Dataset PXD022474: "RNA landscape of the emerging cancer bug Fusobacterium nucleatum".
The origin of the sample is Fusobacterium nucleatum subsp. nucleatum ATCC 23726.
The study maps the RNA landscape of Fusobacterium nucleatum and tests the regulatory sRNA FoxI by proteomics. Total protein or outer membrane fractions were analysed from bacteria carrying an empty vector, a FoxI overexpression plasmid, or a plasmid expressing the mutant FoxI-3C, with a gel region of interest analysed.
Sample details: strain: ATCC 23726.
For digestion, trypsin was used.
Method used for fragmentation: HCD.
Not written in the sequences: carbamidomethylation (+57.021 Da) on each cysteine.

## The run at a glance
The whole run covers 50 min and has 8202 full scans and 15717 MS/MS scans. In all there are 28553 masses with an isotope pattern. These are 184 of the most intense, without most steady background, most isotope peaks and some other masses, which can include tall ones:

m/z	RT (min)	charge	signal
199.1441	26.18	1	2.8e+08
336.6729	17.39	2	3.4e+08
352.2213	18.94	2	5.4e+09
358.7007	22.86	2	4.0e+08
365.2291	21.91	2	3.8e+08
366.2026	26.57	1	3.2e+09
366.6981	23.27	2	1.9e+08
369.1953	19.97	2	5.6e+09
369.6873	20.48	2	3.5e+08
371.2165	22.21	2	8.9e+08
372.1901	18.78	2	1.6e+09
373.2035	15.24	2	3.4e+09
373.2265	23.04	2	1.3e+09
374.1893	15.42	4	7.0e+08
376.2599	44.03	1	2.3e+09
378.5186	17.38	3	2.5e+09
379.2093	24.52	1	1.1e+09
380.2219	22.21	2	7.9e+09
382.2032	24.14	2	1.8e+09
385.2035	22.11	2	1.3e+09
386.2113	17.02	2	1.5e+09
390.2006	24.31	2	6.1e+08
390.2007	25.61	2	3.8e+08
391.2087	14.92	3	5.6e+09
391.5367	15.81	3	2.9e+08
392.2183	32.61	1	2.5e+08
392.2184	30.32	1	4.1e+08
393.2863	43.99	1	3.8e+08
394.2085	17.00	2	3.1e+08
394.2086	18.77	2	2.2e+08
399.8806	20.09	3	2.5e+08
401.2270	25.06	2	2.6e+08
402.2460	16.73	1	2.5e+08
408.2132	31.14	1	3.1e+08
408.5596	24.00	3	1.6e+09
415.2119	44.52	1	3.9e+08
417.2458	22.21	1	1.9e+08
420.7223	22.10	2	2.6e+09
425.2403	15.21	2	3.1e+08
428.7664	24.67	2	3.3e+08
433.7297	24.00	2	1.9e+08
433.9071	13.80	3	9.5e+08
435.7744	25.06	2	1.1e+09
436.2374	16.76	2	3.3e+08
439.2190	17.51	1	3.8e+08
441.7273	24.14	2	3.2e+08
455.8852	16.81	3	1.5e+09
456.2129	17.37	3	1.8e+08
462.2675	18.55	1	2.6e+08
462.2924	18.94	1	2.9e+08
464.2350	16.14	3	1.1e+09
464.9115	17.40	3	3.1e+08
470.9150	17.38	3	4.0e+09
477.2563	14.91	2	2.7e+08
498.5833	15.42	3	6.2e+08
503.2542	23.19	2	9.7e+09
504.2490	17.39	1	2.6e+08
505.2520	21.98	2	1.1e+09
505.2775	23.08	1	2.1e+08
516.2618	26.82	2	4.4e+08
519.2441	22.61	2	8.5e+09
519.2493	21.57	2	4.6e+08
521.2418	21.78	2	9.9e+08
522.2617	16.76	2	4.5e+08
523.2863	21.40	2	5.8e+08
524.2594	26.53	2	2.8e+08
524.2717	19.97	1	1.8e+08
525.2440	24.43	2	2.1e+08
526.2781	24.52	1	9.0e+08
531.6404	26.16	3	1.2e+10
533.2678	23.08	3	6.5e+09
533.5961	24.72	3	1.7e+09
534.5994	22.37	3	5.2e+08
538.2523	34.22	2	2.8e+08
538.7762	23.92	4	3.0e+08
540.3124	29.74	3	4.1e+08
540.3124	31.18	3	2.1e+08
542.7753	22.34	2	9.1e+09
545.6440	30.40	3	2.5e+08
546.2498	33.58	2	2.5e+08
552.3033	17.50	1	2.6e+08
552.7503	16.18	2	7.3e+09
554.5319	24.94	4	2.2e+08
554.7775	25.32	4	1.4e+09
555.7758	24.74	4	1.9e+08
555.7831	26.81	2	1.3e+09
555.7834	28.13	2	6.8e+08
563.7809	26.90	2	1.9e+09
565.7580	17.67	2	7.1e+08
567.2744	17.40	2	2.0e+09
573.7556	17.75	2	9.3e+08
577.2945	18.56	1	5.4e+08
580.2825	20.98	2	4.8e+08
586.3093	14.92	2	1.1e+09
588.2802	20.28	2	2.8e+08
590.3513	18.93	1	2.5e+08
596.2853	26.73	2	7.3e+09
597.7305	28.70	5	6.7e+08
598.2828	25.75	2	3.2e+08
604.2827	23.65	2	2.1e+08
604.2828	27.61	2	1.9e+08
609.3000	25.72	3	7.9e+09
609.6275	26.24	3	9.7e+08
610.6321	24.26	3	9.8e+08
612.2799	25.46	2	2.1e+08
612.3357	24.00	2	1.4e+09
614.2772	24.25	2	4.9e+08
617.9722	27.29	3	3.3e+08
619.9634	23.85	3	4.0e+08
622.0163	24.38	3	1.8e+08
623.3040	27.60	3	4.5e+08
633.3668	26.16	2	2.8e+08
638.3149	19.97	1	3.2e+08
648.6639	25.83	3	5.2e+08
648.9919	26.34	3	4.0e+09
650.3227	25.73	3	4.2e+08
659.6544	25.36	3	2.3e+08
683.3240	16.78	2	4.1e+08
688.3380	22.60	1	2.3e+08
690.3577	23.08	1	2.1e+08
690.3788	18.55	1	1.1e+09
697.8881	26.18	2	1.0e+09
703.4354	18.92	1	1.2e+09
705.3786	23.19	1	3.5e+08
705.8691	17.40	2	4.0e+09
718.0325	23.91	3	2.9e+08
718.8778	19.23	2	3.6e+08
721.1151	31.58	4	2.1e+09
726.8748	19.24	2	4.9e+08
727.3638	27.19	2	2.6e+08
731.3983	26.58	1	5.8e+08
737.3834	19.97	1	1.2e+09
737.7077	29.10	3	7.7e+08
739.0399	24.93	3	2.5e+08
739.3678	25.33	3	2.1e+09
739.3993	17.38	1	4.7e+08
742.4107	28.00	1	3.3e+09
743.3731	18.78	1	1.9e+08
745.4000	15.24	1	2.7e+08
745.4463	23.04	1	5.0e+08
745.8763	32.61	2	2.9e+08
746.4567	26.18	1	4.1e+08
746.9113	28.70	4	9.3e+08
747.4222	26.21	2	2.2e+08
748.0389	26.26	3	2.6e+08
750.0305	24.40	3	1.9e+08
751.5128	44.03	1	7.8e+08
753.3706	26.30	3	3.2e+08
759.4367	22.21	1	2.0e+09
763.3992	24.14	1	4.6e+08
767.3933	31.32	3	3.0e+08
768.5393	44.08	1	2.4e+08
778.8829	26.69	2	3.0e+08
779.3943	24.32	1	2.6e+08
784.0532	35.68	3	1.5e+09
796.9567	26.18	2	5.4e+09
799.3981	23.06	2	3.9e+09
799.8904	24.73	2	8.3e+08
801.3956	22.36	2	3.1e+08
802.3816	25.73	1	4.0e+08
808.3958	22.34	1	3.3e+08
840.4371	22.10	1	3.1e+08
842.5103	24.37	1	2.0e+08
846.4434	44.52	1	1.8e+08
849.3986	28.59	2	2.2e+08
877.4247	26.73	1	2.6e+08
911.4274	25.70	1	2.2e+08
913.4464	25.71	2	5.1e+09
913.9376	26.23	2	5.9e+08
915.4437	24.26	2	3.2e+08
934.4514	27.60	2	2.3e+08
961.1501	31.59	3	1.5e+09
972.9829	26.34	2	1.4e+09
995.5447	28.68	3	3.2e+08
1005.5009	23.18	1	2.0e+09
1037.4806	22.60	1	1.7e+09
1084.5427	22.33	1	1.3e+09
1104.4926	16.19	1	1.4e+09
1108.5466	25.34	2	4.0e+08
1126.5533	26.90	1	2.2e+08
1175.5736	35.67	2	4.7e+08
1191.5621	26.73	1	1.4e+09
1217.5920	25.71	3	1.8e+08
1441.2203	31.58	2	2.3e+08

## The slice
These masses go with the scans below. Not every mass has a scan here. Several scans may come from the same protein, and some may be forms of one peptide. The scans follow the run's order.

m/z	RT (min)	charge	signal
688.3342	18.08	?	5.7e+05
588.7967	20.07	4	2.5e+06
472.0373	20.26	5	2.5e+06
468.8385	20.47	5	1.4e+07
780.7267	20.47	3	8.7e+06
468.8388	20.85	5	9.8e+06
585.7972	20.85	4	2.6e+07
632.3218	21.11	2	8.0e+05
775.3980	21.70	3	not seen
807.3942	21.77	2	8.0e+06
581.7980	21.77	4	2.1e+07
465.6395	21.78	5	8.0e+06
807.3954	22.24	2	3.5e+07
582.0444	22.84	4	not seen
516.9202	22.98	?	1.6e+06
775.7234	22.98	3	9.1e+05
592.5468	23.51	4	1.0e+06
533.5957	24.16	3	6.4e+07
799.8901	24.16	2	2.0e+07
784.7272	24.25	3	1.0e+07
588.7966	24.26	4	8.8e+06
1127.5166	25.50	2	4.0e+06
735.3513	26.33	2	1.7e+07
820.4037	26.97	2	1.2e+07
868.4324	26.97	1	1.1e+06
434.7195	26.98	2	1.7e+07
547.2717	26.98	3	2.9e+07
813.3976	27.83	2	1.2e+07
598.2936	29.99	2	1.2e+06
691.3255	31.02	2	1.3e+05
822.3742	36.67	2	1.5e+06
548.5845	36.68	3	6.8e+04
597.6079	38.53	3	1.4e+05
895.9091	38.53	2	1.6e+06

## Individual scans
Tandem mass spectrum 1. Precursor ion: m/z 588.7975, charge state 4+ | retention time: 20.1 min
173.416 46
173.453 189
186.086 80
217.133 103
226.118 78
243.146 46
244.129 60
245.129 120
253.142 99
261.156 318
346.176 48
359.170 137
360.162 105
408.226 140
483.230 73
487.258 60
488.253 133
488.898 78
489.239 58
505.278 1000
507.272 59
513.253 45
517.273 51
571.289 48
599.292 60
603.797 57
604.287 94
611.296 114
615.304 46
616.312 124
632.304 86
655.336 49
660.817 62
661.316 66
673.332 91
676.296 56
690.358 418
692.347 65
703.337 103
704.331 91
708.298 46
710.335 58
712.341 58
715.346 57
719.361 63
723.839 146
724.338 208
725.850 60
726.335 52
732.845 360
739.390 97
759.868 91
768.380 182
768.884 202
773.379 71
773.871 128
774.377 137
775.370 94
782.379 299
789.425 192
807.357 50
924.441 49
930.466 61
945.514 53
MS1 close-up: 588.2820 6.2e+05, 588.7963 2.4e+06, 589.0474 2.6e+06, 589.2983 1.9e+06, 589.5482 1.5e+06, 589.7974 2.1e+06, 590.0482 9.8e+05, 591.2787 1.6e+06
Interpretation: LGYQHK(fo)WAGHNSGVVGQPFNK - 60%; else (fo)-LGYQHKWAGHNSGVVGQPFNK - 25%; else something else - 15%
Source protein: Major outer membrane protein (HMPREF0397_1003, D5RCR8)
Fragment ions (best match): 261.156 is y2 | 408.226 is y3 | 505.278 is y4 | 253.142 is y4^2 | 690.358 is y6 | 789.425 is y7 | 945.514 is y9 | 599.292 is b5 | 603.797 is b10^2 | 660.817 is b11^2 | 704.331 is b12^2 | 732.845 is b13^2 | 488.898 is b13^3 | 782.379 is b14^2 | 924.441 is b17^2 | 243.146 is y2-18 | 244.129 is y2-17 | 488.253 is y4-17 | 616.312 is y5-17 | 673.332 is y6-17 | 723.839 is b13-18^2 | 724.338 is b13-17^2 | 773.379 is b14-18^2 | 773.871 is b14-17^2 | 186.086 is int GQ | 217.133 is int PF-28 | 226.118 is int QP | 245.129 is int PF | 359.170 is int PFN | 661.316 is b11^2+i | 774.377 is b14-17^2+i

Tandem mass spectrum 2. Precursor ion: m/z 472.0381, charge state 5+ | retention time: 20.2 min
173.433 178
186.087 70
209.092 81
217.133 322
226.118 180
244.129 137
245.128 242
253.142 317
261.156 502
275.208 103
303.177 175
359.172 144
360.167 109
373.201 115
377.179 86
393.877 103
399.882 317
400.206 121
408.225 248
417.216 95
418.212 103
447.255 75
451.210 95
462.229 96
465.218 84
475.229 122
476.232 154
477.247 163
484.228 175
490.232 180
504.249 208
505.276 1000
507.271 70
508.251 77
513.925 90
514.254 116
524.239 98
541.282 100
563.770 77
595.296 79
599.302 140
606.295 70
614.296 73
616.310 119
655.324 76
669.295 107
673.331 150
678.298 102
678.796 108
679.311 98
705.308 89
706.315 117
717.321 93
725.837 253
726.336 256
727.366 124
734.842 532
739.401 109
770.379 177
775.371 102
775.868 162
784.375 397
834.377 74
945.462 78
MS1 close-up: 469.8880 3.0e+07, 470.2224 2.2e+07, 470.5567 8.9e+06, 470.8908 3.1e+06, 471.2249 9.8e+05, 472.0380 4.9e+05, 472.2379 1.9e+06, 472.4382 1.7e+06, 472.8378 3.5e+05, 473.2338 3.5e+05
Interpretation: LGYQHKW(diox)AGHNSGVVGQPFNK - 35%; else something else - 65%
Source protein: Major outer membrane protein (HMPREF0397_1003, D5RCR8), if the peptide is right
Fragment ions: 261.156 is y2 | 408.225 is y3 | 505.276 is y4 | 253.142 is y4^2 | 462.229 is b4 | 599.302 is b5 | 945.462 is b7 | 706.315 is b12^2 | 734.842 is b13^2 | 490.232 is b13^3 | 784.375 is b14^2 | 244.129 is y2-17 | 616.310 is y5-17 | 673.331 is y6-17 | 725.837 is b13-18^2 | 726.336 is b13-17^2 | 775.371 is b14-18^2 | 775.868 is b14-17^2 | 186.087 is int GQ | 217.133 is int PF-28 | 226.118 is int QP | 245.128 is int PF | 359.172 is int PFN | 418.212 is int KW(diox)A | 475.229 is int KW(diox)AG | 484.228 is int HKW(diox)

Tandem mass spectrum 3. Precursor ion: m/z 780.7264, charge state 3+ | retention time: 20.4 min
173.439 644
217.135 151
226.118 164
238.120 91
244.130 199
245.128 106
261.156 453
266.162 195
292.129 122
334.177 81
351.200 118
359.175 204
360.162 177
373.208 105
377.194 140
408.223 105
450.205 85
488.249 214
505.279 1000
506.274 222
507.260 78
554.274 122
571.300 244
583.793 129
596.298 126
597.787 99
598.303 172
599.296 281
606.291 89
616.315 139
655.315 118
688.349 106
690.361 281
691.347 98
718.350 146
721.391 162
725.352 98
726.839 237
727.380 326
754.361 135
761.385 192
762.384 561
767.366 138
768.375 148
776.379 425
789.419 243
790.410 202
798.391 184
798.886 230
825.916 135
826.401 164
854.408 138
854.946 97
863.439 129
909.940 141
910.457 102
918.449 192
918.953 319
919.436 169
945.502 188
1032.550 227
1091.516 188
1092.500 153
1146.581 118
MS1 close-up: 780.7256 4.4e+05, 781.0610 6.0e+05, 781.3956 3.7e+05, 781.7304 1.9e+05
Interpretation: LGYQHKW(ox)AGHNSGVVGQPFNK - 65%; else LGYQHKWAGH(ox)NSGVVGQPFNK - 5%; else something else - 30%
Source protein: Major outer membrane protein (HMPREF0397_1003, D5RCR8), if the peptide is right
Fragment ions (best match): 261.156 is y2 | 408.223 is y3 | 505.279 is y4 | 690.361 is y6 | 789.419 is y7 | 945.502 is y9 | 1032.550 is y10 | 1146.581 is y11 | 334.177 is b3 | 599.296 is b5 | 727.380 is b6 | 597.787 is b10^2 | 726.839 is b13^2 | 776.379 is b14^2 | 825.916 is b15^2 | 854.408 is b16^2 | 918.449 is b17^2 | 244.130 is y2-17 | 488.249 is y4-17 | 616.315 is y5-17 | 798.391 is y15-18^2 | 798.886 is y15-17^2 | 767.366 is b14-18^2 | 909.940 is b17-17^2 | 571.300 is a5 | 217.135 is int PF-28 | 226.118 is int QP | 245.128 is int PF | 266.162 is int HK | 292.129 is int YQ | 918.953 is b17^2+i

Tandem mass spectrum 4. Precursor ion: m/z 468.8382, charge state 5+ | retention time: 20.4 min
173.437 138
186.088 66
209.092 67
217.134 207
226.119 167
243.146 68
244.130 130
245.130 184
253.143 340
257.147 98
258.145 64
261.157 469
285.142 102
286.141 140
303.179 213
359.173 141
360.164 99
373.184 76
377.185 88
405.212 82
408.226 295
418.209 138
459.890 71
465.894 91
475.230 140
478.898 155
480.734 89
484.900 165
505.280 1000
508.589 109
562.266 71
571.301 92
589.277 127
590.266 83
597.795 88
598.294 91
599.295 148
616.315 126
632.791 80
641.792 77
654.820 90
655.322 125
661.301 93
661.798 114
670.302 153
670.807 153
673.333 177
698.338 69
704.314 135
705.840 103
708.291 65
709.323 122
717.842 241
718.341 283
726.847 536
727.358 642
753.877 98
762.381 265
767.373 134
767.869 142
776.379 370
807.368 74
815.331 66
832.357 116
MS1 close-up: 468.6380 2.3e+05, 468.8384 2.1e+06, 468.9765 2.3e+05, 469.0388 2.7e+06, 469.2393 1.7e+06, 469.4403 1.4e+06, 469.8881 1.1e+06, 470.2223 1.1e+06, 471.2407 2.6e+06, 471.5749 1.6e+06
Interpretation: LGYQHKW(ox)AGHNSGVVGQPFNK - 35%; else something else - 65%
Source protein: Major outer membrane protein (HMPREF0397_1003, D5RCR8), if the peptide is right
Fragment ions: 261.157 is y2 | 408.226 is y3 | 505.280 is y4 | 253.143 is y4^2 | 599.295 is b5 | 597.795 is b10^2 | 654.820 is b11^2 | 698.338 is b12^2 | 465.894 is b12^3 | 726.847 is b13^2 | 484.900 is b13^3 | 776.379 is b14^2 | 243.146 is y2-18 | 244.130 is y2-17 | 616.315 is y5-17 | 673.333 is y6-17 | 589.277 is b10-17^2 | 717.842 is b13-18^2 | 718.341 is b13-17^2 | 767.373 is b14-18^2 | 767.869 is b14-17^2 | 571.301 is a5 | 186.088 is int GQ | 217.134 is int PF-28 | 226.119 is int QP | 245.130 is int PF | 359.173 is int PFN | 598.294 is b10^2+i | 655.322 is b11^2+i

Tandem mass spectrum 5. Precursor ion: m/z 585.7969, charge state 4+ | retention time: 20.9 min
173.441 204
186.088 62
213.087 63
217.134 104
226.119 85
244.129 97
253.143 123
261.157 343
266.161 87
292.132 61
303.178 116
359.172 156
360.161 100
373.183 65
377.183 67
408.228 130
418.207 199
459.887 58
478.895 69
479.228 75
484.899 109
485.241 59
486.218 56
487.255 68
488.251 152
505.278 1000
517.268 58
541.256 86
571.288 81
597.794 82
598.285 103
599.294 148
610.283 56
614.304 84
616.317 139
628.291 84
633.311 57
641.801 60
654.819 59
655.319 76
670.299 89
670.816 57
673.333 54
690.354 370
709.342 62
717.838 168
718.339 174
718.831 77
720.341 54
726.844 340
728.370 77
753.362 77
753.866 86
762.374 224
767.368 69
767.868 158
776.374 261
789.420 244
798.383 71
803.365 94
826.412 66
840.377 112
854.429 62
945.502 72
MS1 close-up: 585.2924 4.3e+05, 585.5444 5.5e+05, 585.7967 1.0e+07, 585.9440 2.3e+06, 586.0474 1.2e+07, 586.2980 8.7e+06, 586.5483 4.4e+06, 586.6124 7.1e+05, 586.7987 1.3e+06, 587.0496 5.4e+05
Interpretation: LGYQHKW(ox)AGHNSGVVGQPFNK - 60%; else LGYQHKWAGH(ox)NSGVVGQPFNK - 5%; else something else - 35%
Source protein: Major outer membrane protein (HMPREF0397_1003, D5RCR8), if the peptide is right
Fragment ions (best match): 261.157 is y2 | 408.228 is y3 | 505.278 is y4 | 253.143 is y4^2 | 690.354 is y6 | 789.420 is y7 | 945.502 is y9 | 599.294 is b5 | 597.794 is b10^2 | 654.819 is b11^2 | 726.844 is b13^2 | 484.899 is b13^3 | 776.374 is b14^2 | 854.429 is b16^2 | 244.129 is y2-17 | 488.251 is y4-17 | 616.317 is y5-17 | 673.333 is y6-17 | 798.383 is y15-18^2 | 717.838 is b13-18^2 | 718.339 is b13-17^2 | 767.368 is b14-18^2 | 767.868 is b14-17^2 | 186.088 is int GQ | 226.119 is int QP | 266.161 is int HK | 292.132 is int YQ | 359.172 is int PFN | 655.319 is b11^2+i

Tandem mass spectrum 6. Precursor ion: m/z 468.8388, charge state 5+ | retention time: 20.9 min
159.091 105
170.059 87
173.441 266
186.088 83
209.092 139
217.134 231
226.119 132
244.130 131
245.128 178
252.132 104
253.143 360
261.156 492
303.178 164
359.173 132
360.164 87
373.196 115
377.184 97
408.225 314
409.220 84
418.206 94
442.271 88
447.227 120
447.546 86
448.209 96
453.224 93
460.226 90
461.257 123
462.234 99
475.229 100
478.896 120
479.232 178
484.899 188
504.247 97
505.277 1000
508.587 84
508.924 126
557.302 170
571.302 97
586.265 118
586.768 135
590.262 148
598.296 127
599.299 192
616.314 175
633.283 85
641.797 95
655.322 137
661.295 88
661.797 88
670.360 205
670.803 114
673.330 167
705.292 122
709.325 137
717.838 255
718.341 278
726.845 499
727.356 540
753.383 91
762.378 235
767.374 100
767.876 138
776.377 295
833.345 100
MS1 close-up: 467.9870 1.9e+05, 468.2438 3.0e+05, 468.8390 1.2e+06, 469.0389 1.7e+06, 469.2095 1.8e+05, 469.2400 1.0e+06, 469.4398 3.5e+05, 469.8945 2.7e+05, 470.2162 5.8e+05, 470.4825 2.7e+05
Interpretation: LGYQHKW(ox)AGHNSGVVGQPFNK - 30%; else something else - 70%
Source protein: Major outer membrane protein (HMPREF0397_1003, D5RCR8), if the peptide is right
Fragment ions: 261.156 is y2 | 408.225 is y3 | 505.277 is y4 | 253.143 is y4^2 | 462.234 is b4 | 599.299 is b5 | 726.845 is b13^2 | 484.899 is b13^3 | 776.377 is b14^2 | 244.130 is y2-17 | 616.314 is y5-17 | 673.330 is y6-17 | 717.838 is b13-18^2 | 767.374 is b14-18^2 | 571.302 is a5 | 186.088 is int GQ | 217.134 is int PF-28 | 226.119 is int QP | 245.128 is int PF | 359.173 is int PFN | 159.091 is W immonium | 718.341 is b13-18^2+i | 767.876 is b14-18^2+i

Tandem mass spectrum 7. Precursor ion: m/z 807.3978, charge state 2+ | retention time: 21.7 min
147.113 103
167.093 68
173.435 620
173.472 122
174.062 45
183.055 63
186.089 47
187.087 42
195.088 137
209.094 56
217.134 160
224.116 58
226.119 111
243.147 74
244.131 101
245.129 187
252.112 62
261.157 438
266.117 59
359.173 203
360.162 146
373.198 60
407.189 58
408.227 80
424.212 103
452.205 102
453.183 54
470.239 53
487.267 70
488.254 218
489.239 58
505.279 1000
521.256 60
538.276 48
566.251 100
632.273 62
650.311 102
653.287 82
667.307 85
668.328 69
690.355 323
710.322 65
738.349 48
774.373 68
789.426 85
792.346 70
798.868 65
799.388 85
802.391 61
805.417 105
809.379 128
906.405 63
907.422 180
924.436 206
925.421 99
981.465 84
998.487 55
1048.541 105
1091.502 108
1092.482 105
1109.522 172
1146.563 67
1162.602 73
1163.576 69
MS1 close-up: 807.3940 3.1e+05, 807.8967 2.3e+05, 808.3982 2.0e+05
Interpretation: unknown

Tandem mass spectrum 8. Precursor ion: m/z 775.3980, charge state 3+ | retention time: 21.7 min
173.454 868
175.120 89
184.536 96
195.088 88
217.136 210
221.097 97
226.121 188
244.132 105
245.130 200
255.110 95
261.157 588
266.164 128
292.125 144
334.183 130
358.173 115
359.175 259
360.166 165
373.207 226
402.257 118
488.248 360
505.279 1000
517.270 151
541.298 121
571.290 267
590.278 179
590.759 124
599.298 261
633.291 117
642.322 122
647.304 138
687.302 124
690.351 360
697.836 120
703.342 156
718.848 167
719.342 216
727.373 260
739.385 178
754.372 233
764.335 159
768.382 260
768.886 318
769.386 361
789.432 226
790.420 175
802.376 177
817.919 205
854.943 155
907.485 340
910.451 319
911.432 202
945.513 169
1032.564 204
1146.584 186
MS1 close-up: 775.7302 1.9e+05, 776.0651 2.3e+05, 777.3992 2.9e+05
Interpretation: LGYQHKWAGHNSGVVGQPFNK - 99%
Source protein: Major outer membrane protein (HMPREF0397_1003, D5RCR8)
Fragment ions: 261.157 is y2 | 505.279 is y4 | 690.351 is y6 | 789.432 is y7 | 945.513 is y9 | 1032.564 is y10 | 1146.584 is y11 | 642.322 is y12^2 | 334.183 is b3 | 599.298 is b5 | 718.848 is b13^2 | 768.382 is b14^2 | 817.919 is b15^2 | 910.451 is b17^2 | 244.132 is y2-17 | 488.248 is y4-17 | 697.836 is y14-17^2 | 854.943 is y16-17^2 | 769.386 is precursor-18^3 | 195.088 is int GH | 217.136 is int PF-28 | 226.121 is int QP | 245.130 is int PF | 266.164 is int HK | 358.173 is int NSGV | 359.175 is int PFN | 768.886 is b14^2+i

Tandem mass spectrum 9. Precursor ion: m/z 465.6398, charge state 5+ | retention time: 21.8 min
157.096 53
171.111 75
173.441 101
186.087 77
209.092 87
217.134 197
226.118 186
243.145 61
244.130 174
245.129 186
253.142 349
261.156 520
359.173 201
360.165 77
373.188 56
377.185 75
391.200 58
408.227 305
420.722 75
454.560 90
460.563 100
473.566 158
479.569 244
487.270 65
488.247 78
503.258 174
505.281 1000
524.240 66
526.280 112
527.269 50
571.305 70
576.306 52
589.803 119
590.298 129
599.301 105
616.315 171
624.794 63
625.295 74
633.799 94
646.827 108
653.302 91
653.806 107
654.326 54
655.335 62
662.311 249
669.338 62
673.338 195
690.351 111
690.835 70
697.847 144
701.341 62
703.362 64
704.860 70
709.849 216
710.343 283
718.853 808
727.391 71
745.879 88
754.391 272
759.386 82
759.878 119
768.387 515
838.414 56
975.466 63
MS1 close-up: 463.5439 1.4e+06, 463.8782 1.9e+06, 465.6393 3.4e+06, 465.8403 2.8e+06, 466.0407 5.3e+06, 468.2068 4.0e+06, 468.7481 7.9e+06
Same neutral mass as scan 8, at another charge and at about the same time. The peaks in common include that scan's b5, b13^2, b14^2, y2, y4 and y6.
Interpretation: LGYQHKWAGHNSGVVGQPFNK - 99%
Source protein: Major outer membrane protein (HMPREF0397_1003, D5RCR8)
Fragment ions: 261.156 is y2 | 408.227 is y3 | 505.281 is y4 | 253.142 is y4^2 | 690.351 is y6 | 171.111 is b2 | 599.301 is b5 | 727.391 is b6 | 589.803 is b10^2 | 646.827 is b11^2 | 460.563 is b12^3 | 718.853 is b13^2 | 479.569 is b13^3 | 768.387 is b14^2 | 243.145 is y2-18 | 244.130 is y2-17 | 391.200 is y3-17 | 487.270 is y4-18 | 488.247 is y4-17 | 616.315 is y5-17 | 673.338 is y6-17 | 697.847 is y14-17^2 | 709.849 is b13-18^2 | 710.343 is b13-17^2 | 759.386 is b14-18^2 | 759.878 is b14-17^2 | 571.305 is a5 | 186.087 is int GQ | 217.134 is int PF-28 | 226.118 is int QP | 245.129 is int PF | 359.173 is int PFN | 373.188 is int QPF

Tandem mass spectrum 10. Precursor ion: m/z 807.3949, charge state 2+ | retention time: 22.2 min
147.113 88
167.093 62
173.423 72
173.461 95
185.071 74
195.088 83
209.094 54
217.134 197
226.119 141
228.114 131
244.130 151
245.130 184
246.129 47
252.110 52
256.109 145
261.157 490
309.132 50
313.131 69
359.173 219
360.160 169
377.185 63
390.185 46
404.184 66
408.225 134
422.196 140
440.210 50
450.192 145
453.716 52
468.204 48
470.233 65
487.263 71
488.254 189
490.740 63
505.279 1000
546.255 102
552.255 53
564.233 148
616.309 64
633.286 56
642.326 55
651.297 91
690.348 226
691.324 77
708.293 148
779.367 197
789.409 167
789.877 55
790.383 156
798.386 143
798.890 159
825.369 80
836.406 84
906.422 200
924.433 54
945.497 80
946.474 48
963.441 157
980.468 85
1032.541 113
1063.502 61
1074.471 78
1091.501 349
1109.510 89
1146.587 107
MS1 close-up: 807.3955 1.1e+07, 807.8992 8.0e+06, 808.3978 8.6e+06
Against scan 9, the neutral mass is about 710.39 Da lighter. Recurring here: that scan's y2, y3, y4 and y6.
Interpretation: W(ox)AGHNSGVVGQPFNK - 70%; else something else - 30%
Source protein: Major outer membrane protein (HMPREF0397_1003, D5RCR8), if the peptide is right
Fragment ions: 147.113 is y1 | 261.157 is y2 | 408.225 is y3 | 505.279 is y4 | 690.348 is y6 | 945.497 is y9 | 1032.541 is y10 | 1146.587 is y11 | 642.326 is y12^2 | 468.204 is b4 | 825.369 is b8 | 924.433 is b9 | 1109.510 is b11 | 244.130 is y2-17 | 487.263 is y4-18 | 488.254 is y4-17 | 616.309 is y5-17 | 256.109 is b2-18 | 313.131 is b3-18 | 450.192 is b4-18 | 564.233 is b5-18 | 708.293 is b7-18 | 404.184 is b8-18^2 | 906.422 is b9-18 | 453.716 is b9-18^2 | 963.441 is b10-18 | 1091.501 is b11-18 | 546.255 is b11-18^2 | 798.386 is precursor-18^2 | 798.890 is precursor-17^2 | 167.093 is int GH-28 | 195.088 is int GH | 217.134 is int PF-28 | 226.119 is int QP | 245.130 is int PF | 252.110 is int HN | 309.132 is int GHN | 359.173 is int PFN

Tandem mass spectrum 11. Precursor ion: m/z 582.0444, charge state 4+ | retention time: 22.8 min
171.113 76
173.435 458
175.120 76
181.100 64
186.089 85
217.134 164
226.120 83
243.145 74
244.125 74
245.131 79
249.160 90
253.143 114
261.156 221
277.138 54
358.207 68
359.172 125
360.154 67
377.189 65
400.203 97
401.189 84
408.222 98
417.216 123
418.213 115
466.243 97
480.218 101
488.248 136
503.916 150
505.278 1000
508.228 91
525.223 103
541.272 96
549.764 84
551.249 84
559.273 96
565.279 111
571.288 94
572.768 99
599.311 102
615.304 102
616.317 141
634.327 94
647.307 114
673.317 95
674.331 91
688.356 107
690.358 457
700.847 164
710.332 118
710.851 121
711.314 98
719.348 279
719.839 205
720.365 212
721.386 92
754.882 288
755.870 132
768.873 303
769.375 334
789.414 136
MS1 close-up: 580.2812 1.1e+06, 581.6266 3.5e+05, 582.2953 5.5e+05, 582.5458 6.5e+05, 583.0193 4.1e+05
Compared with scan 8, the neutral mass is about 0.98 Da heavier. Recurring here: that scan's y2, y4 and y6. Shifted by that mass, divided by the ion's charge: that scan's b14^2 to 768.873.
Interpretation: LGYQHKWAGHN(deam)SGVVGQPFNK - 75%; else LGYQ(deam)HKWAGHNSGVVGQPFNK - 10%
Source protein: Major outer membrane protein (HMPREF0397_1003, D5RCR8)
Fragment ions (best match): 261.156 is y2 | 408.222 is y3 | 505.278 is y4 | 253.143 is y4^2 | 690.358 is y6 | 171.113 is b2 | 647.307 is b11^2 | 768.873 is b14^2 | 243.145 is y2-18 | 488.248 is y4-17 | 710.332 is b13-18^2 | 359.172 is int PFN | 769.375 is b14^2+i

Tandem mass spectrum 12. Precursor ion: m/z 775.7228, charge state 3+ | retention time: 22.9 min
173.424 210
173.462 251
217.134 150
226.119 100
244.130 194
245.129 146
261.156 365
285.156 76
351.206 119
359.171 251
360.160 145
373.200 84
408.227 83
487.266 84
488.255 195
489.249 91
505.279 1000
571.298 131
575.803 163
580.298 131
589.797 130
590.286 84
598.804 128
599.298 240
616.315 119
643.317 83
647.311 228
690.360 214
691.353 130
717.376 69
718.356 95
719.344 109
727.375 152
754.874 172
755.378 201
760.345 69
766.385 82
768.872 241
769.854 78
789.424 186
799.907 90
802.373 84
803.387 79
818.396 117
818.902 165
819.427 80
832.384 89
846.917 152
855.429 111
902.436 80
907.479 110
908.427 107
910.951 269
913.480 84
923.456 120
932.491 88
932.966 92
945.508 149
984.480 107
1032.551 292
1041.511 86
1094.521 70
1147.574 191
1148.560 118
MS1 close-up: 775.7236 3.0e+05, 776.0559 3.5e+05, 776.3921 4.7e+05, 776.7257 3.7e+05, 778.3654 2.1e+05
Compared with scan 8, this peptide measures about 0.97 Da heavier. Recurring here: scan 8's b5, y2, y4, y6, y7, y9 and y10. Moved by the same mass, divided by the ion's charge: that scan's b13^2 to 719.344, b14^2 to 768.872, b15^2 to 818.396, b17^2 to 910.951, y11 to 1147.574.
Interpretation: LGYQHKWAGHN(deam)SGVVGQPFNK - 98%
Source protein: Major outer membrane protein (HMPREF0397_1003, D5RCR8)
Fragment ions: 261.156 is y2 | 408.227 is y3 | 505.279 is y4 | 690.360 is y6 | 789.424 is y7 | 945.508 is y9 | 1032.551 is y10 | 1147.574 is y11 | 599.298 is b5 | 727.375 is b6 | 913.480 is b7 | 1041.511 is b9 | 589.797 is b10^2 | 647.311 is b11^2 | 719.344 is b13^2 | 768.872 is b14^2 | 818.396 is b15^2 | 846.917 is b16^2 | 910.951 is b17^2 | 244.130 is y2-17 | 487.266 is y4-18 | 488.255 is y4-17 | 616.315 is y5-17 | 855.429 is y16-17^2 | 923.456 is y17-18^2 | 760.345 is b14-17^2 | 902.436 is b17-17^2 | 571.298 is a5 | 217.134 is int PF-28 | 226.119 is int QP | 245.129 is int PF | 285.156 is int VGQ | 359.171 is int PFN | 580.298 is int QHKW | 818.902 is b15^2+i

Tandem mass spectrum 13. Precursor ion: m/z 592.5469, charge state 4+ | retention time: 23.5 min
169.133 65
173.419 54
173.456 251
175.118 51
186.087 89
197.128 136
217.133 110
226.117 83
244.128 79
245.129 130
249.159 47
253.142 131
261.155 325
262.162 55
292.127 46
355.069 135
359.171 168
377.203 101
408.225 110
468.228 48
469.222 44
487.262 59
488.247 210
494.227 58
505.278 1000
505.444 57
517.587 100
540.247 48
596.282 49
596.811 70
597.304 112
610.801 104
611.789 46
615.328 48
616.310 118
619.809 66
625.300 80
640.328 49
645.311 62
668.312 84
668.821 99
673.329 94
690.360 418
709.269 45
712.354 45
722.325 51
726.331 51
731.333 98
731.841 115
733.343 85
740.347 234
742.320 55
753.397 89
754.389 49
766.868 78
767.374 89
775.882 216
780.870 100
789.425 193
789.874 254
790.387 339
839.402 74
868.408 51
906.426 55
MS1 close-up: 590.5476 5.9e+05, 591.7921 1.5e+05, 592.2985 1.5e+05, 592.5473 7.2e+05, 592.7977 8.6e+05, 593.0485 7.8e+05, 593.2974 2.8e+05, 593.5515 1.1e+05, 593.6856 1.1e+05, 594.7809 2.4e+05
Interpretation: (carb)-LGYQHKWAGHNSGVVGQPFNK - 35%; else something else - 65%
Source protein: Major outer membrane protein (HMPREF0397_1003, D5RCR8), if the peptide is right
Fragment ions: 261.155 is y2 | 408.225 is y3 | 505.278 is y4 | 253.142 is y4^2 | 690.360 is y6 | 789.425 is y7 | 668.312 is b11^2 | 740.347 is b13^2 | 789.874 is b14^2 | 839.402 is b15^2 | 244.128 is y2-17 | 488.247 is y4-17 | 616.310 is y5-17 | 673.329 is y6-17 | 790.387 is y15-18^2 | 359.171 is b3-18 | 731.333 is b13-18^2 | 731.841 is b13-17^2 | 780.870 is b14-18^2 | 186.087 is int GQ | 217.133 is int PF-28 | 226.117 is int QP | 245.129 is int PF | 292.127 is int YQ

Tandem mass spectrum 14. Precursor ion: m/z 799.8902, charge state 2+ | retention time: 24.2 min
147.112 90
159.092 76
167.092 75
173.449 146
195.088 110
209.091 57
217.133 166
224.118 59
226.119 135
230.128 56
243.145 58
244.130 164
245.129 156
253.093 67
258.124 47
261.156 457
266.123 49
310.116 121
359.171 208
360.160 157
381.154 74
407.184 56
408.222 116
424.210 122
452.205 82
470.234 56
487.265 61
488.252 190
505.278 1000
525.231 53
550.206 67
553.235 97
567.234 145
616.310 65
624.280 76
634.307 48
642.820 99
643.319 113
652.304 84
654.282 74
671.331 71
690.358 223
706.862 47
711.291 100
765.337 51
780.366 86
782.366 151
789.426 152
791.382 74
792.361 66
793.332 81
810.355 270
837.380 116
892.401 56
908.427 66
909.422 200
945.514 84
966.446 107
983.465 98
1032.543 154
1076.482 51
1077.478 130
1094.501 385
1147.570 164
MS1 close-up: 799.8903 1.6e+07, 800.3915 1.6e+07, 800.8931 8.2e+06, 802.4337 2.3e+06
Against scan 12, the neutral mass is about 726.38 Da lighter. The peaks in common include scan 12's y2, y3, y4, y6, y7, y9, y10 and y11.
Interpretation: WAGHN(deam)SGVVGQPFNK - 99%
Source protein: Major outer membrane protein (HMPREF0397_1003, D5RCR8)
Fragment ions: 147.112 is y1 | 261.156 is y2 | 408.222 is y3 | 505.278 is y4 | 690.358 is y6 | 789.426 is y7 | 945.514 is y9 | 1032.543 is y10 | 1147.570 is y11 | 642.820 is y12^2 | 671.331 is y13^2 | 258.124 is b2 | 452.205 is b4 | 567.234 is b5 | 711.291 is b7 | 810.355 is b8 | 909.422 is b9 | 966.446 is b10 | 1094.501 is b11 | 243.145 is y2-18 | 244.130 is y2-17 | 487.265 is y4-18 | 488.252 is y4-17 | 616.310 is y5-17 | 634.307 is y12-17^2 | 550.206 is b5-17 | 793.332 is b8-17 | 892.401 is b9-17 | 1076.482 is b11-18 | 1077.478 is b11-17 | 230.128 is a2 | 424.210 is a4 | 791.382 is precursor-17^2 | 167.092 is int GH-28 | 195.088 is int GH | 217.133 is int PF-28 | 226.119 is int QP | 245.129 is int PF | 253.093 is int HN(deam) | 266.123 is int AGH | 310.116 is int GHN(deam) | 359.171 is int PFN | 381.154 is int AGHN(deam) | 159.092 is W immonium | 643.319 is y12^2+i

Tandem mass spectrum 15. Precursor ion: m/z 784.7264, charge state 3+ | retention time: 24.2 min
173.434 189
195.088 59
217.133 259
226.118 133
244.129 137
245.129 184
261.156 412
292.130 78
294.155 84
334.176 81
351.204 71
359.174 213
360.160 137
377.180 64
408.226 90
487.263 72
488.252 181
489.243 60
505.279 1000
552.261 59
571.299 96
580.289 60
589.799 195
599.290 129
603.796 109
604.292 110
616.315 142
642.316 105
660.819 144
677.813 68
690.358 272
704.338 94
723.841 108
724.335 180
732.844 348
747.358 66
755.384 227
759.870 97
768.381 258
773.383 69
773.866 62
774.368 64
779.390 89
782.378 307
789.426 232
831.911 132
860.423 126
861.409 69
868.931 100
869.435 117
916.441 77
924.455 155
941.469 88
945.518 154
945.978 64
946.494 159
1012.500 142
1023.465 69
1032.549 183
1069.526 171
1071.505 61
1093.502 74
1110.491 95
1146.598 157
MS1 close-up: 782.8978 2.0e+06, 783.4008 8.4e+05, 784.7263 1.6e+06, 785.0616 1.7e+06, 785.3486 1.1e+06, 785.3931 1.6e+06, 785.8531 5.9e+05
Against scan 8, the neutral mass is about 27.99 Da heavier. The peaks in common include scan 8's b5, y2, y4, y6, y7, y9, y10 and y11. Moved by the same mass, divided by the ion's charge: that scan's b13^2 to 732.844, b14^2 to 782.378, b15^2 to 831.911, b17^2 to 924.455.
Interpretation: LGYQHK(fo)WAGHNSGVVGQPFNK - 90%
Source protein: Major outer membrane protein (HMPREF0397_1003, D5RCR8)
Fragment ions: 261.156 is y2 | 408.226 is y3 | 505.279 is y4 | 690.358 is y6 | 789.426 is y7 | 945.518 is y9 | 1032.549 is y10 | 1146.598 is y11 | 945.978 is y17^2 | 334.176 is b3 | 599.290 is b5 | 755.384 is b6 | 941.469 is b7 | 1012.500 is b8 | 1069.526 is b9 | 603.796 is b10^2 | 660.819 is b11^2 | 704.338 is b12^2 | 732.844 is b13^2 | 782.378 is b14^2 | 831.911 is b15^2 | 860.423 is b16^2 | 924.455 is b17^2 | 244.129 is y2-17 | 488.252 is y4-17 | 616.315 is y5-17 | 868.931 is y16-17^2 | 723.841 is b13-18^2 | 724.335 is b13-17^2 | 773.866 is b14-17^2 | 571.299 is a5 | 195.088 is int GH | 217.133 is int PF-28 | 226.118 is int QP | 245.129 is int PF | 292.130 is int YQ | 294.155 is int HK(fo) | 359.174 is int PFN | 604.292 is b10^2+i | 774.368 is b14-17^2+i | 869.435 is y16-17^2+i

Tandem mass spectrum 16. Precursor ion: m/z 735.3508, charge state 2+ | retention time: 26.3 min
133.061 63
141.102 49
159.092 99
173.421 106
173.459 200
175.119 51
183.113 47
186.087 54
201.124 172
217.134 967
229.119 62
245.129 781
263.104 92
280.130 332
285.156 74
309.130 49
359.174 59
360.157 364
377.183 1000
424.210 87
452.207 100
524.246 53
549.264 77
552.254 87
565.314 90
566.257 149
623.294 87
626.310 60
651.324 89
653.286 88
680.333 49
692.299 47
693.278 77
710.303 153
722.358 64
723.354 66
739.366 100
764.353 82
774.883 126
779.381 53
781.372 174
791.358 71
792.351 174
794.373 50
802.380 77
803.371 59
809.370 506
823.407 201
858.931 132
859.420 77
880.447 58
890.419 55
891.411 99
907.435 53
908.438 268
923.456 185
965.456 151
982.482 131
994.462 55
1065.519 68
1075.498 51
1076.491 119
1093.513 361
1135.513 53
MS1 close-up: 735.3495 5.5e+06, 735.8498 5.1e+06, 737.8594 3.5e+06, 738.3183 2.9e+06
Interpretation: WAGHNSGVVGQPFN - 99%
Source protein: Major outer membrane protein (HMPREF0397_1003, D5RCR8)
Fragment ions: 133.061 is y1 | 280.130 is y2 | 377.183 is y3 | 452.207 is b4 | 566.257 is b5 | 653.286 is b6 | 710.303 is b7 | 809.370 is b8 | 908.438 is b9 | 965.456 is b10 | 1093.513 is b11 | 263.104 is y2-17 | 359.174 is y3-18 | 360.157 is y3-17 | 692.299 is b7-18 | 693.278 is b7-17 | 791.358 is b8-18 | 792.351 is b8-17 | 890.419 is b9-18 | 891.411 is b9-17 | 1075.498 is b11-18 | 1076.491 is b11-17 | 424.210 is a4 | 781.372 is a8 | 880.447 is a9 | 1065.519 is a11 | 186.087 is int GQ | 217.134 is int PF-28 | 245.129 is int PF | 285.156 is int VGQ | 309.130 is int GHN | 159.092 is W immonium

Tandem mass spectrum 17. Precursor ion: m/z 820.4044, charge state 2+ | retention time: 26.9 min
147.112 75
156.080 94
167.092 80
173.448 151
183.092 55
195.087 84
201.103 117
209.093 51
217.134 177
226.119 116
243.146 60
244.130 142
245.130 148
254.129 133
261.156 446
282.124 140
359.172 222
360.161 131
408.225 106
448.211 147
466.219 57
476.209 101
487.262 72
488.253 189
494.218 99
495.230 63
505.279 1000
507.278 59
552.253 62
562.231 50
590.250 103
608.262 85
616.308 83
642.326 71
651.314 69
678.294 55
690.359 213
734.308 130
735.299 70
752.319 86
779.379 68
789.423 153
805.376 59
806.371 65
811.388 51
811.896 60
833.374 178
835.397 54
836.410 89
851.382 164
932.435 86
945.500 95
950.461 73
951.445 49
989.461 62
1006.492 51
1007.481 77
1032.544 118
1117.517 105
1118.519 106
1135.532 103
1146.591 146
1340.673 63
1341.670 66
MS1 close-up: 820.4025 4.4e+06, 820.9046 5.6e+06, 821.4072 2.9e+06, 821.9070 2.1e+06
Compared with scan 14, this peptide measures about 41.03 Da heavier. Recurring here: scan 14's y1, y2, y3, y4, y6, y7, y9 and y10. Moved by the same mass: that scan's b5 to 608.262, b7 to 752.319, b8 to 851.382, b9 to 950.461, b10 to 1007.481.
Interpretation: (ac)-WAGHNSGVVGQPFNK - 90%
Source protein: Major outer membrane protein (HMPREF0397_1003, D5RCR8)
Fragment ions: 147.112 is y1 | 261.156 is y2 | 408.225 is y3 | 505.279 is y4 | 690.359 is y6 | 789.423 is y7 | 945.500 is y9 | 1032.544 is y10 | 1146.591 is y11 | 642.326 is y12^2 | 1340.673 is y13 | 494.218 is b4 | 608.262 is b5 | 752.319 is b7 | 851.382 is b8 | 950.461 is b9 | 1007.481 is b10 | 1135.532 is b11 | 243.146 is y2-18 | 244.130 is y2-17 | 488.253 is y4-17 | 616.308 is y5-17 | 282.124 is b2-18 | 476.209 is b4-18 | 590.250 is b5-18 | 734.308 is b7-18 | 833.374 is b8-18 | 932.435 is b9-18 | 989.461 is b10-18 | 495.230 is b10-18^2 | 1117.517 is b11-18 | 1118.519 is b11-17 | 201.103 is a1 | 466.219 is a4 | 811.388 is precursor-18^2 | 811.896 is precursor-17^2 | 167.092 is int GH-28 | 195.087 is int GH | 217.134 is int PF-28 | 226.119 is int QP | 245.130 is int PF | 359.172 is int PFN | 1341.670 is y13+i

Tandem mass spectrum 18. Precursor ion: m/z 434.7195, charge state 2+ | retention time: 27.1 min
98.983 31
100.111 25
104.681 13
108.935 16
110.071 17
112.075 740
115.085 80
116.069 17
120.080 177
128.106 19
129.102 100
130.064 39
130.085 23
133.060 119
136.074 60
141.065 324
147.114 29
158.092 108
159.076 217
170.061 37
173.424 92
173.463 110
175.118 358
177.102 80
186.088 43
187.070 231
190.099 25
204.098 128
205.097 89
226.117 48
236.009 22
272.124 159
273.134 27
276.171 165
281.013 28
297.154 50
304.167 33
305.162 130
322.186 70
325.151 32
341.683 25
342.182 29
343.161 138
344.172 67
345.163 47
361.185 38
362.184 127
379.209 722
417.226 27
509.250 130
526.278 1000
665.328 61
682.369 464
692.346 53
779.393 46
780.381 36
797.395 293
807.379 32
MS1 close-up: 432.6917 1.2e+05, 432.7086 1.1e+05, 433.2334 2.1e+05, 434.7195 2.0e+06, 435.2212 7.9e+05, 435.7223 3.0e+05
Interpretation: ADK(fo)FGFR - 90%
Source protein: Major outer membrane protein (HMPREF0397_1003, D5RCR8)
Fragment ions: 175.118 is y1 | 322.186 is y2 | 379.209 is y3 | 526.278 is y4 | 682.369 is y5 | 341.683 is y5^2 | 797.395 is y6 | 187.070 is b2 | 343.161 is b3 | 158.092 is y1-17 | 305.162 is y2-17 | 362.184 is y3-17 | 509.250 is y4-17 | 665.328 is y5-17 | 779.393 is y6-18 | 780.381 is y6-17 | 325.151 is b3-18 | 159.076 is a2 | 177.102 is int FG-28 | 205.097 is int FG | 272.124 is int DK(fo) | 276.171 is int K(fo)F-28 | 304.167 is int K(fo)F | 361.185 is int K(fo)FG | 120.080 is F immonium

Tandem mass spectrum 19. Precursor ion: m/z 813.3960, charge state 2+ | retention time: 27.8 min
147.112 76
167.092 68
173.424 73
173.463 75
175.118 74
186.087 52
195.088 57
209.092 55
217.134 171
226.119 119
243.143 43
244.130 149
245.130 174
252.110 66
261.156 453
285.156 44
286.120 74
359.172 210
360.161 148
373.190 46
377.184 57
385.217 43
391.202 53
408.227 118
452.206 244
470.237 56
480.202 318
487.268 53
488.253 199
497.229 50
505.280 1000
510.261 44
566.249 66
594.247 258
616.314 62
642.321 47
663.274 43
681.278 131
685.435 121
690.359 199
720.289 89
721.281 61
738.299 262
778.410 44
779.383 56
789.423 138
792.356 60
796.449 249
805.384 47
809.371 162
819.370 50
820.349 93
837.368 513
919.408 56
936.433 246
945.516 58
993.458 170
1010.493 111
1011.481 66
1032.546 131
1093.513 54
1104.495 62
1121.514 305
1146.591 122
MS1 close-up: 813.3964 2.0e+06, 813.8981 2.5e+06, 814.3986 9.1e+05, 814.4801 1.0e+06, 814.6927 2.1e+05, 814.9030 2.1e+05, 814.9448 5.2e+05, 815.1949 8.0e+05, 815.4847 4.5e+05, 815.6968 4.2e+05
Relative to scan 15, this peptide measures about 726.38 Da lighter. The peaks in common include that scan's y2, y3, y4, y6, y7, y9, y10 and y11. Moved by the same mass, divided by the ion's charge: scan 15's b8 to 286.120 (b2 here), b16^2 to 497.229 (b10^2 here).
Interpretation: (fo)-WAGHNSGVVGQPFNK - 90%
Source protein: Major outer membrane protein (HMPREF0397_1003, D5RCR8)
Fragment ions: 147.112 is y1 | 261.156 is y2 | 408.227 is y3 | 505.280 is y4 | 690.359 is y6 | 789.423 is y7 | 945.516 is y9 | 1032.546 is y10 | 1146.591 is y11 | 642.321 is y12^2 | 286.120 is b2 | 480.202 is b4 | 594.247 is b5 | 681.278 is b6 | 738.299 is b7 | 837.368 is b8 | 936.433 is b9 | 993.458 is b10 | 497.229 is b10^2 | 1121.514 is b11 | 243.143 is y2-18 | 244.130 is y2-17 | 391.202 is y3-17 | 487.268 is y4-18 | 488.253 is y4-17 | 616.314 is y5-17 | 663.274 is b6-18 | 720.289 is b7-18 | 721.281 is b7-17 | 820.349 is b8-17 | 919.408 is b9-17 | 1104.495 is b11-17 | 452.206 is a4 | 566.249 is a5 | 809.371 is a8 | 1093.513 is a11 | 167.092 is int GH-28 | 186.087 is int GQ | 195.088 is int GH | 217.134 is int PF-28 | 226.119 is int QP | 245.130 is int PF | 252.110 is int HN | 285.156 is int VGQ | 359.172 is int PFN | 373.190 is int QPF

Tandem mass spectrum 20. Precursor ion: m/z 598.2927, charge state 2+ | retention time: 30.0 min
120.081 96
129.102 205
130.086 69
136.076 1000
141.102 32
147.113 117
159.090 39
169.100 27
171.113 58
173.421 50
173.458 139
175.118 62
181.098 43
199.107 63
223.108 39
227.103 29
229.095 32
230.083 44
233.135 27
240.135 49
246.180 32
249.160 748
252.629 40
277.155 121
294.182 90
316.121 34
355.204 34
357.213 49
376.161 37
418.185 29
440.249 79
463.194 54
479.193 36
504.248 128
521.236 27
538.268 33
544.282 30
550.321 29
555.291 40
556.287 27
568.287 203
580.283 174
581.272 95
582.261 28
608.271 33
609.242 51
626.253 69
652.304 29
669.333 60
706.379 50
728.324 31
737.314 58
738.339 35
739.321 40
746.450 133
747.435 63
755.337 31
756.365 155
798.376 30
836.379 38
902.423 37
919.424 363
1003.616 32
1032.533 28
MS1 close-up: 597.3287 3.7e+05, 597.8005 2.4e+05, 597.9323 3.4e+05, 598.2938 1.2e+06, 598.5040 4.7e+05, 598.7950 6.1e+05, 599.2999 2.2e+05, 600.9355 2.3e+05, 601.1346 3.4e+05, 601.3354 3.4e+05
Interpretation: YIYSNNFFK - 99%
Source protein: Major outer membrane protein (HMPREF0397_1003, D5RCR8)
Fragment ions: 147.113 is y1 | 294.182 is y2 | 555.291 is y4 | 669.333 is y5 | 756.365 is y6 | 919.424 is y7 | 1032.533 is y8 | 277.155 is b2 | 755.337 is b6 | 129.102 is y1-18 | 130.086 is y1-17 | 538.268 is y4-17 | 652.304 is y5-17 | 737.314 is b6-18 | 249.160 is a2 | 229.095 is int NN | 376.161 is int NNF | 463.194 is int SNNF | 120.081 is F immonium | 136.076 is Y immonium

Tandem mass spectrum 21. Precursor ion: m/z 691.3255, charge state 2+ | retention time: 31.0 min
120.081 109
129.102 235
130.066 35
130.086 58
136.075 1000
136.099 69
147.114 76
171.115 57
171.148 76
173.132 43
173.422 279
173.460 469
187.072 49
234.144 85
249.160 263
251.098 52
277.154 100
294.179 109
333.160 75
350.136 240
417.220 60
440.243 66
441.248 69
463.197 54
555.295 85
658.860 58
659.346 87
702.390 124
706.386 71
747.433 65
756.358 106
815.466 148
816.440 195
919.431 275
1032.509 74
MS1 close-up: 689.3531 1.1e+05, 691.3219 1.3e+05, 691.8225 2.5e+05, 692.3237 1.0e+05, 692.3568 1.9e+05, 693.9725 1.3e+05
Compared with scan 20, this peptide measures about 186.07 Da heavier. Shared peaks include scan 20's y1, y2, y4, y6, y7 and y8.
Interpretation: ADYIYSNNFFK - 99%
Source protein: Major outer membrane protein (HMPREF0397_1003, D5RCR8)
Fragment ions: 147.114 is y1 | 294.179 is y2 | 441.248 is y3 | 555.295 is y4 | 756.358 is y6 | 919.431 is y7 | 1032.509 is y8 | 187.072 is b2 | 350.136 is b3 | 129.102 is y1-18 | 130.086 is y1-17 | 277.154 is y2-17 | 463.197 is int SNNF | 120.081 is F immonium | 136.075 is Y immonium

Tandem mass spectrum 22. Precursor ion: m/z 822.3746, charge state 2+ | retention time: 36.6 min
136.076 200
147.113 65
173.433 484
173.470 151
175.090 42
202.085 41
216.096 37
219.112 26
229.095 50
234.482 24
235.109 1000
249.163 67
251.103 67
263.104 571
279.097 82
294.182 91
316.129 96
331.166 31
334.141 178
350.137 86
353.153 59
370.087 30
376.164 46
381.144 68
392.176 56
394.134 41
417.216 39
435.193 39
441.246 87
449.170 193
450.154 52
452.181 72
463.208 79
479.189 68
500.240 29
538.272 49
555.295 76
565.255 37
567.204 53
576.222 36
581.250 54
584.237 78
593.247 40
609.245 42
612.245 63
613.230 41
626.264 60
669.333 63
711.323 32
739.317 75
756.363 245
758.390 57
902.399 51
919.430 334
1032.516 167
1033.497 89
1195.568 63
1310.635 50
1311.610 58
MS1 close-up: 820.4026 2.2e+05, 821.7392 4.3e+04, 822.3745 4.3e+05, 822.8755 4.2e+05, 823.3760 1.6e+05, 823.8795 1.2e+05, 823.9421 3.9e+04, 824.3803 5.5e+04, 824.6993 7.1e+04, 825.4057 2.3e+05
Relative to scan 21, this peptide measures about 262.10 Da heavier. Shared peaks include scan 21's y1, y2, y3, y4, y6, y7 and y8. Moved by the same mass: scan 21's b2 to 449.170 (b4 here).
Interpretation: DFADYIYSNNFFK - 99%
Source protein: Major outer membrane protein (HMPREF0397_1003, D5RCR8)
Fragment ions: 147.113 is y1 | 294.182 is y2 | 441.246 is y3 | 555.295 is y4 | 669.333 is y5 | 756.363 is y6 | 919.430 is y7 | 1032.516 is y8 | 1195.568 is y9 | 263.104 is b2 | 334.141 is b3 | 449.170 is b4 | 538.272 is y4-17 | 902.399 is y7-17 | 316.129 is b3-18 | 235.109 is a2 | 202.085 is int SN | 219.112 is int FA | 229.095 is int NN | 251.103 is int YS | 279.097 is int DY | 350.137 is int ADY | 376.164 is int NNF | 479.189 is int YSNN | 136.076 is Y immonium

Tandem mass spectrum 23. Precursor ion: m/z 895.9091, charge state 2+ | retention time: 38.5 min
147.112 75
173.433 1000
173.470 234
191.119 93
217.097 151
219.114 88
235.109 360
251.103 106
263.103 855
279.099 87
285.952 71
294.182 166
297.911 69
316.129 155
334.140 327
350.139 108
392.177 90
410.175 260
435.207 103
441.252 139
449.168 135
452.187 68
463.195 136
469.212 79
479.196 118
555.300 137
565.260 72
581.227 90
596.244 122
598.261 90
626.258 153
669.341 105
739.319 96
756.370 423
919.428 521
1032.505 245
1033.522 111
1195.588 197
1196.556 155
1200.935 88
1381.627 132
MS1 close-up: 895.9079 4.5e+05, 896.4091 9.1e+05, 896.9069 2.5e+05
Against scan 22, the neutral mass is about 147.07 Da heavier. The peaks in common include scan 22's y2, y3, y4, y5, y6, y7, y8 and y9. Shifted by that mass: scan 22's b2 to 410.175 (b3 here), b4 to 596.244 (b5 here).
Interpretation: FDFADYIYSNNFFK - 99%
Source protein: Major outer membrane protein (HMPREF0397_1003, D5RCR8)
Fragment ions: 147.112 is y1 | 294.182 is y2 | 441.252 is y3 | 555.300 is y4 | 669.341 is y5 | 756.370 is y6 | 919.428 is y7 | 1032.505 is y8 | 1195.588 is y9 | 1381.627 is y11 | 263.103 is b2 | 410.175 is b3 | 596.244 is b5 | 463.195 is b4-18 | 235.109 is a2 | 191.119 is int FA-28 | 219.114 is int FA | 251.103 is int YS | 279.099 is int DY | 334.140 is int DFA | 449.168 is int DFAD

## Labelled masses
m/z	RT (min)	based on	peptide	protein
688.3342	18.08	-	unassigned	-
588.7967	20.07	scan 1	LGYQHK(fo)WAGHNSGVVGQPFNK (site uncertain)	Major outer membrane protein (D5RCR8)
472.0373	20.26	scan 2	LGYQHKW(diox)AGHNSGVVGQPFNK (only a guess)	Major outer membrane protein (D5RCR8), if the peptide is right
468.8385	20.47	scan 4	LGYQHKW(ox)AGHNSGVVGQPFNK (only a guess)	Major outer membrane protein (D5RCR8), if the peptide is right
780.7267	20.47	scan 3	LGYQHKW(ox)AGHNSGVVGQPFNK (uncertain)	Major outer membrane protein (D5RCR8), if the peptide is right
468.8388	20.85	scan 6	LGYQHKW(ox)AGHNSGVVGQPFNK (only a guess)	Major outer membrane protein (D5RCR8), if the peptide is right
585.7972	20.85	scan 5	LGYQHKW(ox)AGHNSGVVGQPFNK (uncertain)	Major outer membrane protein (D5RCR8), if the peptide is right
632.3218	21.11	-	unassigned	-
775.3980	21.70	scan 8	LGYQHKWAGHNSGVVGQPFNK	Major outer membrane protein (D5RCR8)
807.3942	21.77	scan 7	unassigned	-
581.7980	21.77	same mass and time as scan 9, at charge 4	LGYQHKWAGHNSGVVGQPFNK	Major outer membrane protein (D5RCR8)
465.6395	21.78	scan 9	LGYQHKWAGHNSGVVGQPFNK	Major outer membrane protein (D5RCR8)
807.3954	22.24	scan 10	W(ox)AGHNSGVVGQPFNK (uncertain)	Major outer membrane protein (D5RCR8), if the peptide is right
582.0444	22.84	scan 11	LGYQHKWAGHN(deam)SGVVGQPFNK (site uncertain)	Major outer membrane protein (D5RCR8)
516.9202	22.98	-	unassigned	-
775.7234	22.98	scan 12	LGYQHKWAGHN(deam)SGVVGQPFNK	Major outer membrane protein (D5RCR8)
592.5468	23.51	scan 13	(carb)-LGYQHKWAGHNSGVVGQPFNK (only a guess)	Major outer membrane protein (D5RCR8), if the peptide is right
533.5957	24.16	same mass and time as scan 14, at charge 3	WAGHN(deam)SGVVGQPFNK	Major outer membrane protein (D5RCR8)
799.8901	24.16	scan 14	WAGHN(deam)SGVVGQPFNK	Major outer membrane protein (D5RCR8)
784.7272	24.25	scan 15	LGYQHK(fo)WAGHNSGVVGQPFNK	Major outer membrane protein (D5RCR8)
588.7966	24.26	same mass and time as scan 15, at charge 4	LGYQHK(fo)WAGHNSGVVGQPFNK	Major outer membrane protein (D5RCR8)
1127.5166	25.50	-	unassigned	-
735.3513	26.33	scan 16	WAGHNSGVVGQPFN	Major outer membrane protein (D5RCR8)
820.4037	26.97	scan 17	(ac)-WAGHNSGVVGQPFNK	Major outer membrane protein (D5RCR8)
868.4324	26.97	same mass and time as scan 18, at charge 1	ADK(fo)FGFR	Major outer membrane protein (D5RCR8)
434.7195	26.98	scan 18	ADK(fo)FGFR	Major outer membrane protein (D5RCR8)
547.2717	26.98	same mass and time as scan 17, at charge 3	(ac)-WAGHNSGVVGQPFNK	Major outer membrane protein (D5RCR8)
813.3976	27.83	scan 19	(fo)-WAGHNSGVVGQPFNK	Major outer membrane protein (D5RCR8)
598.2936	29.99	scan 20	YIYSNNFFK	Major outer membrane protein (D5RCR8)
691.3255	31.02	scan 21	ADYIYSNNFFK	Major outer membrane protein (D5RCR8)
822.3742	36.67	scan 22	DFADYIYSNNFFK	Major outer membrane protein (D5RCR8)
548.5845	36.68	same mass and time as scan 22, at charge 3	DFADYIYSNNFFK	Major outer membrane protein (D5RCR8)
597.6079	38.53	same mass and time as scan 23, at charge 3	FDFADYIYSNNFFK	Major outer membrane protein (D5RCR8)
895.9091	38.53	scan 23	FDFADYIYSNNFFK	Major outer membrane protein (D5RCR8)

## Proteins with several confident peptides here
- Scans 1, 8, 9, 11, 12, 14, 15, 16, 17, 18, 19, 20, 21, 22 and 23: 8 peptides of Major outer membrane protein (HMPREF0397_1003, D5RCR8). These scans cover residues 173-214 of its 368 residues. Scans 2, 3, 4, 5, 6, 10 and 13 may belong here too.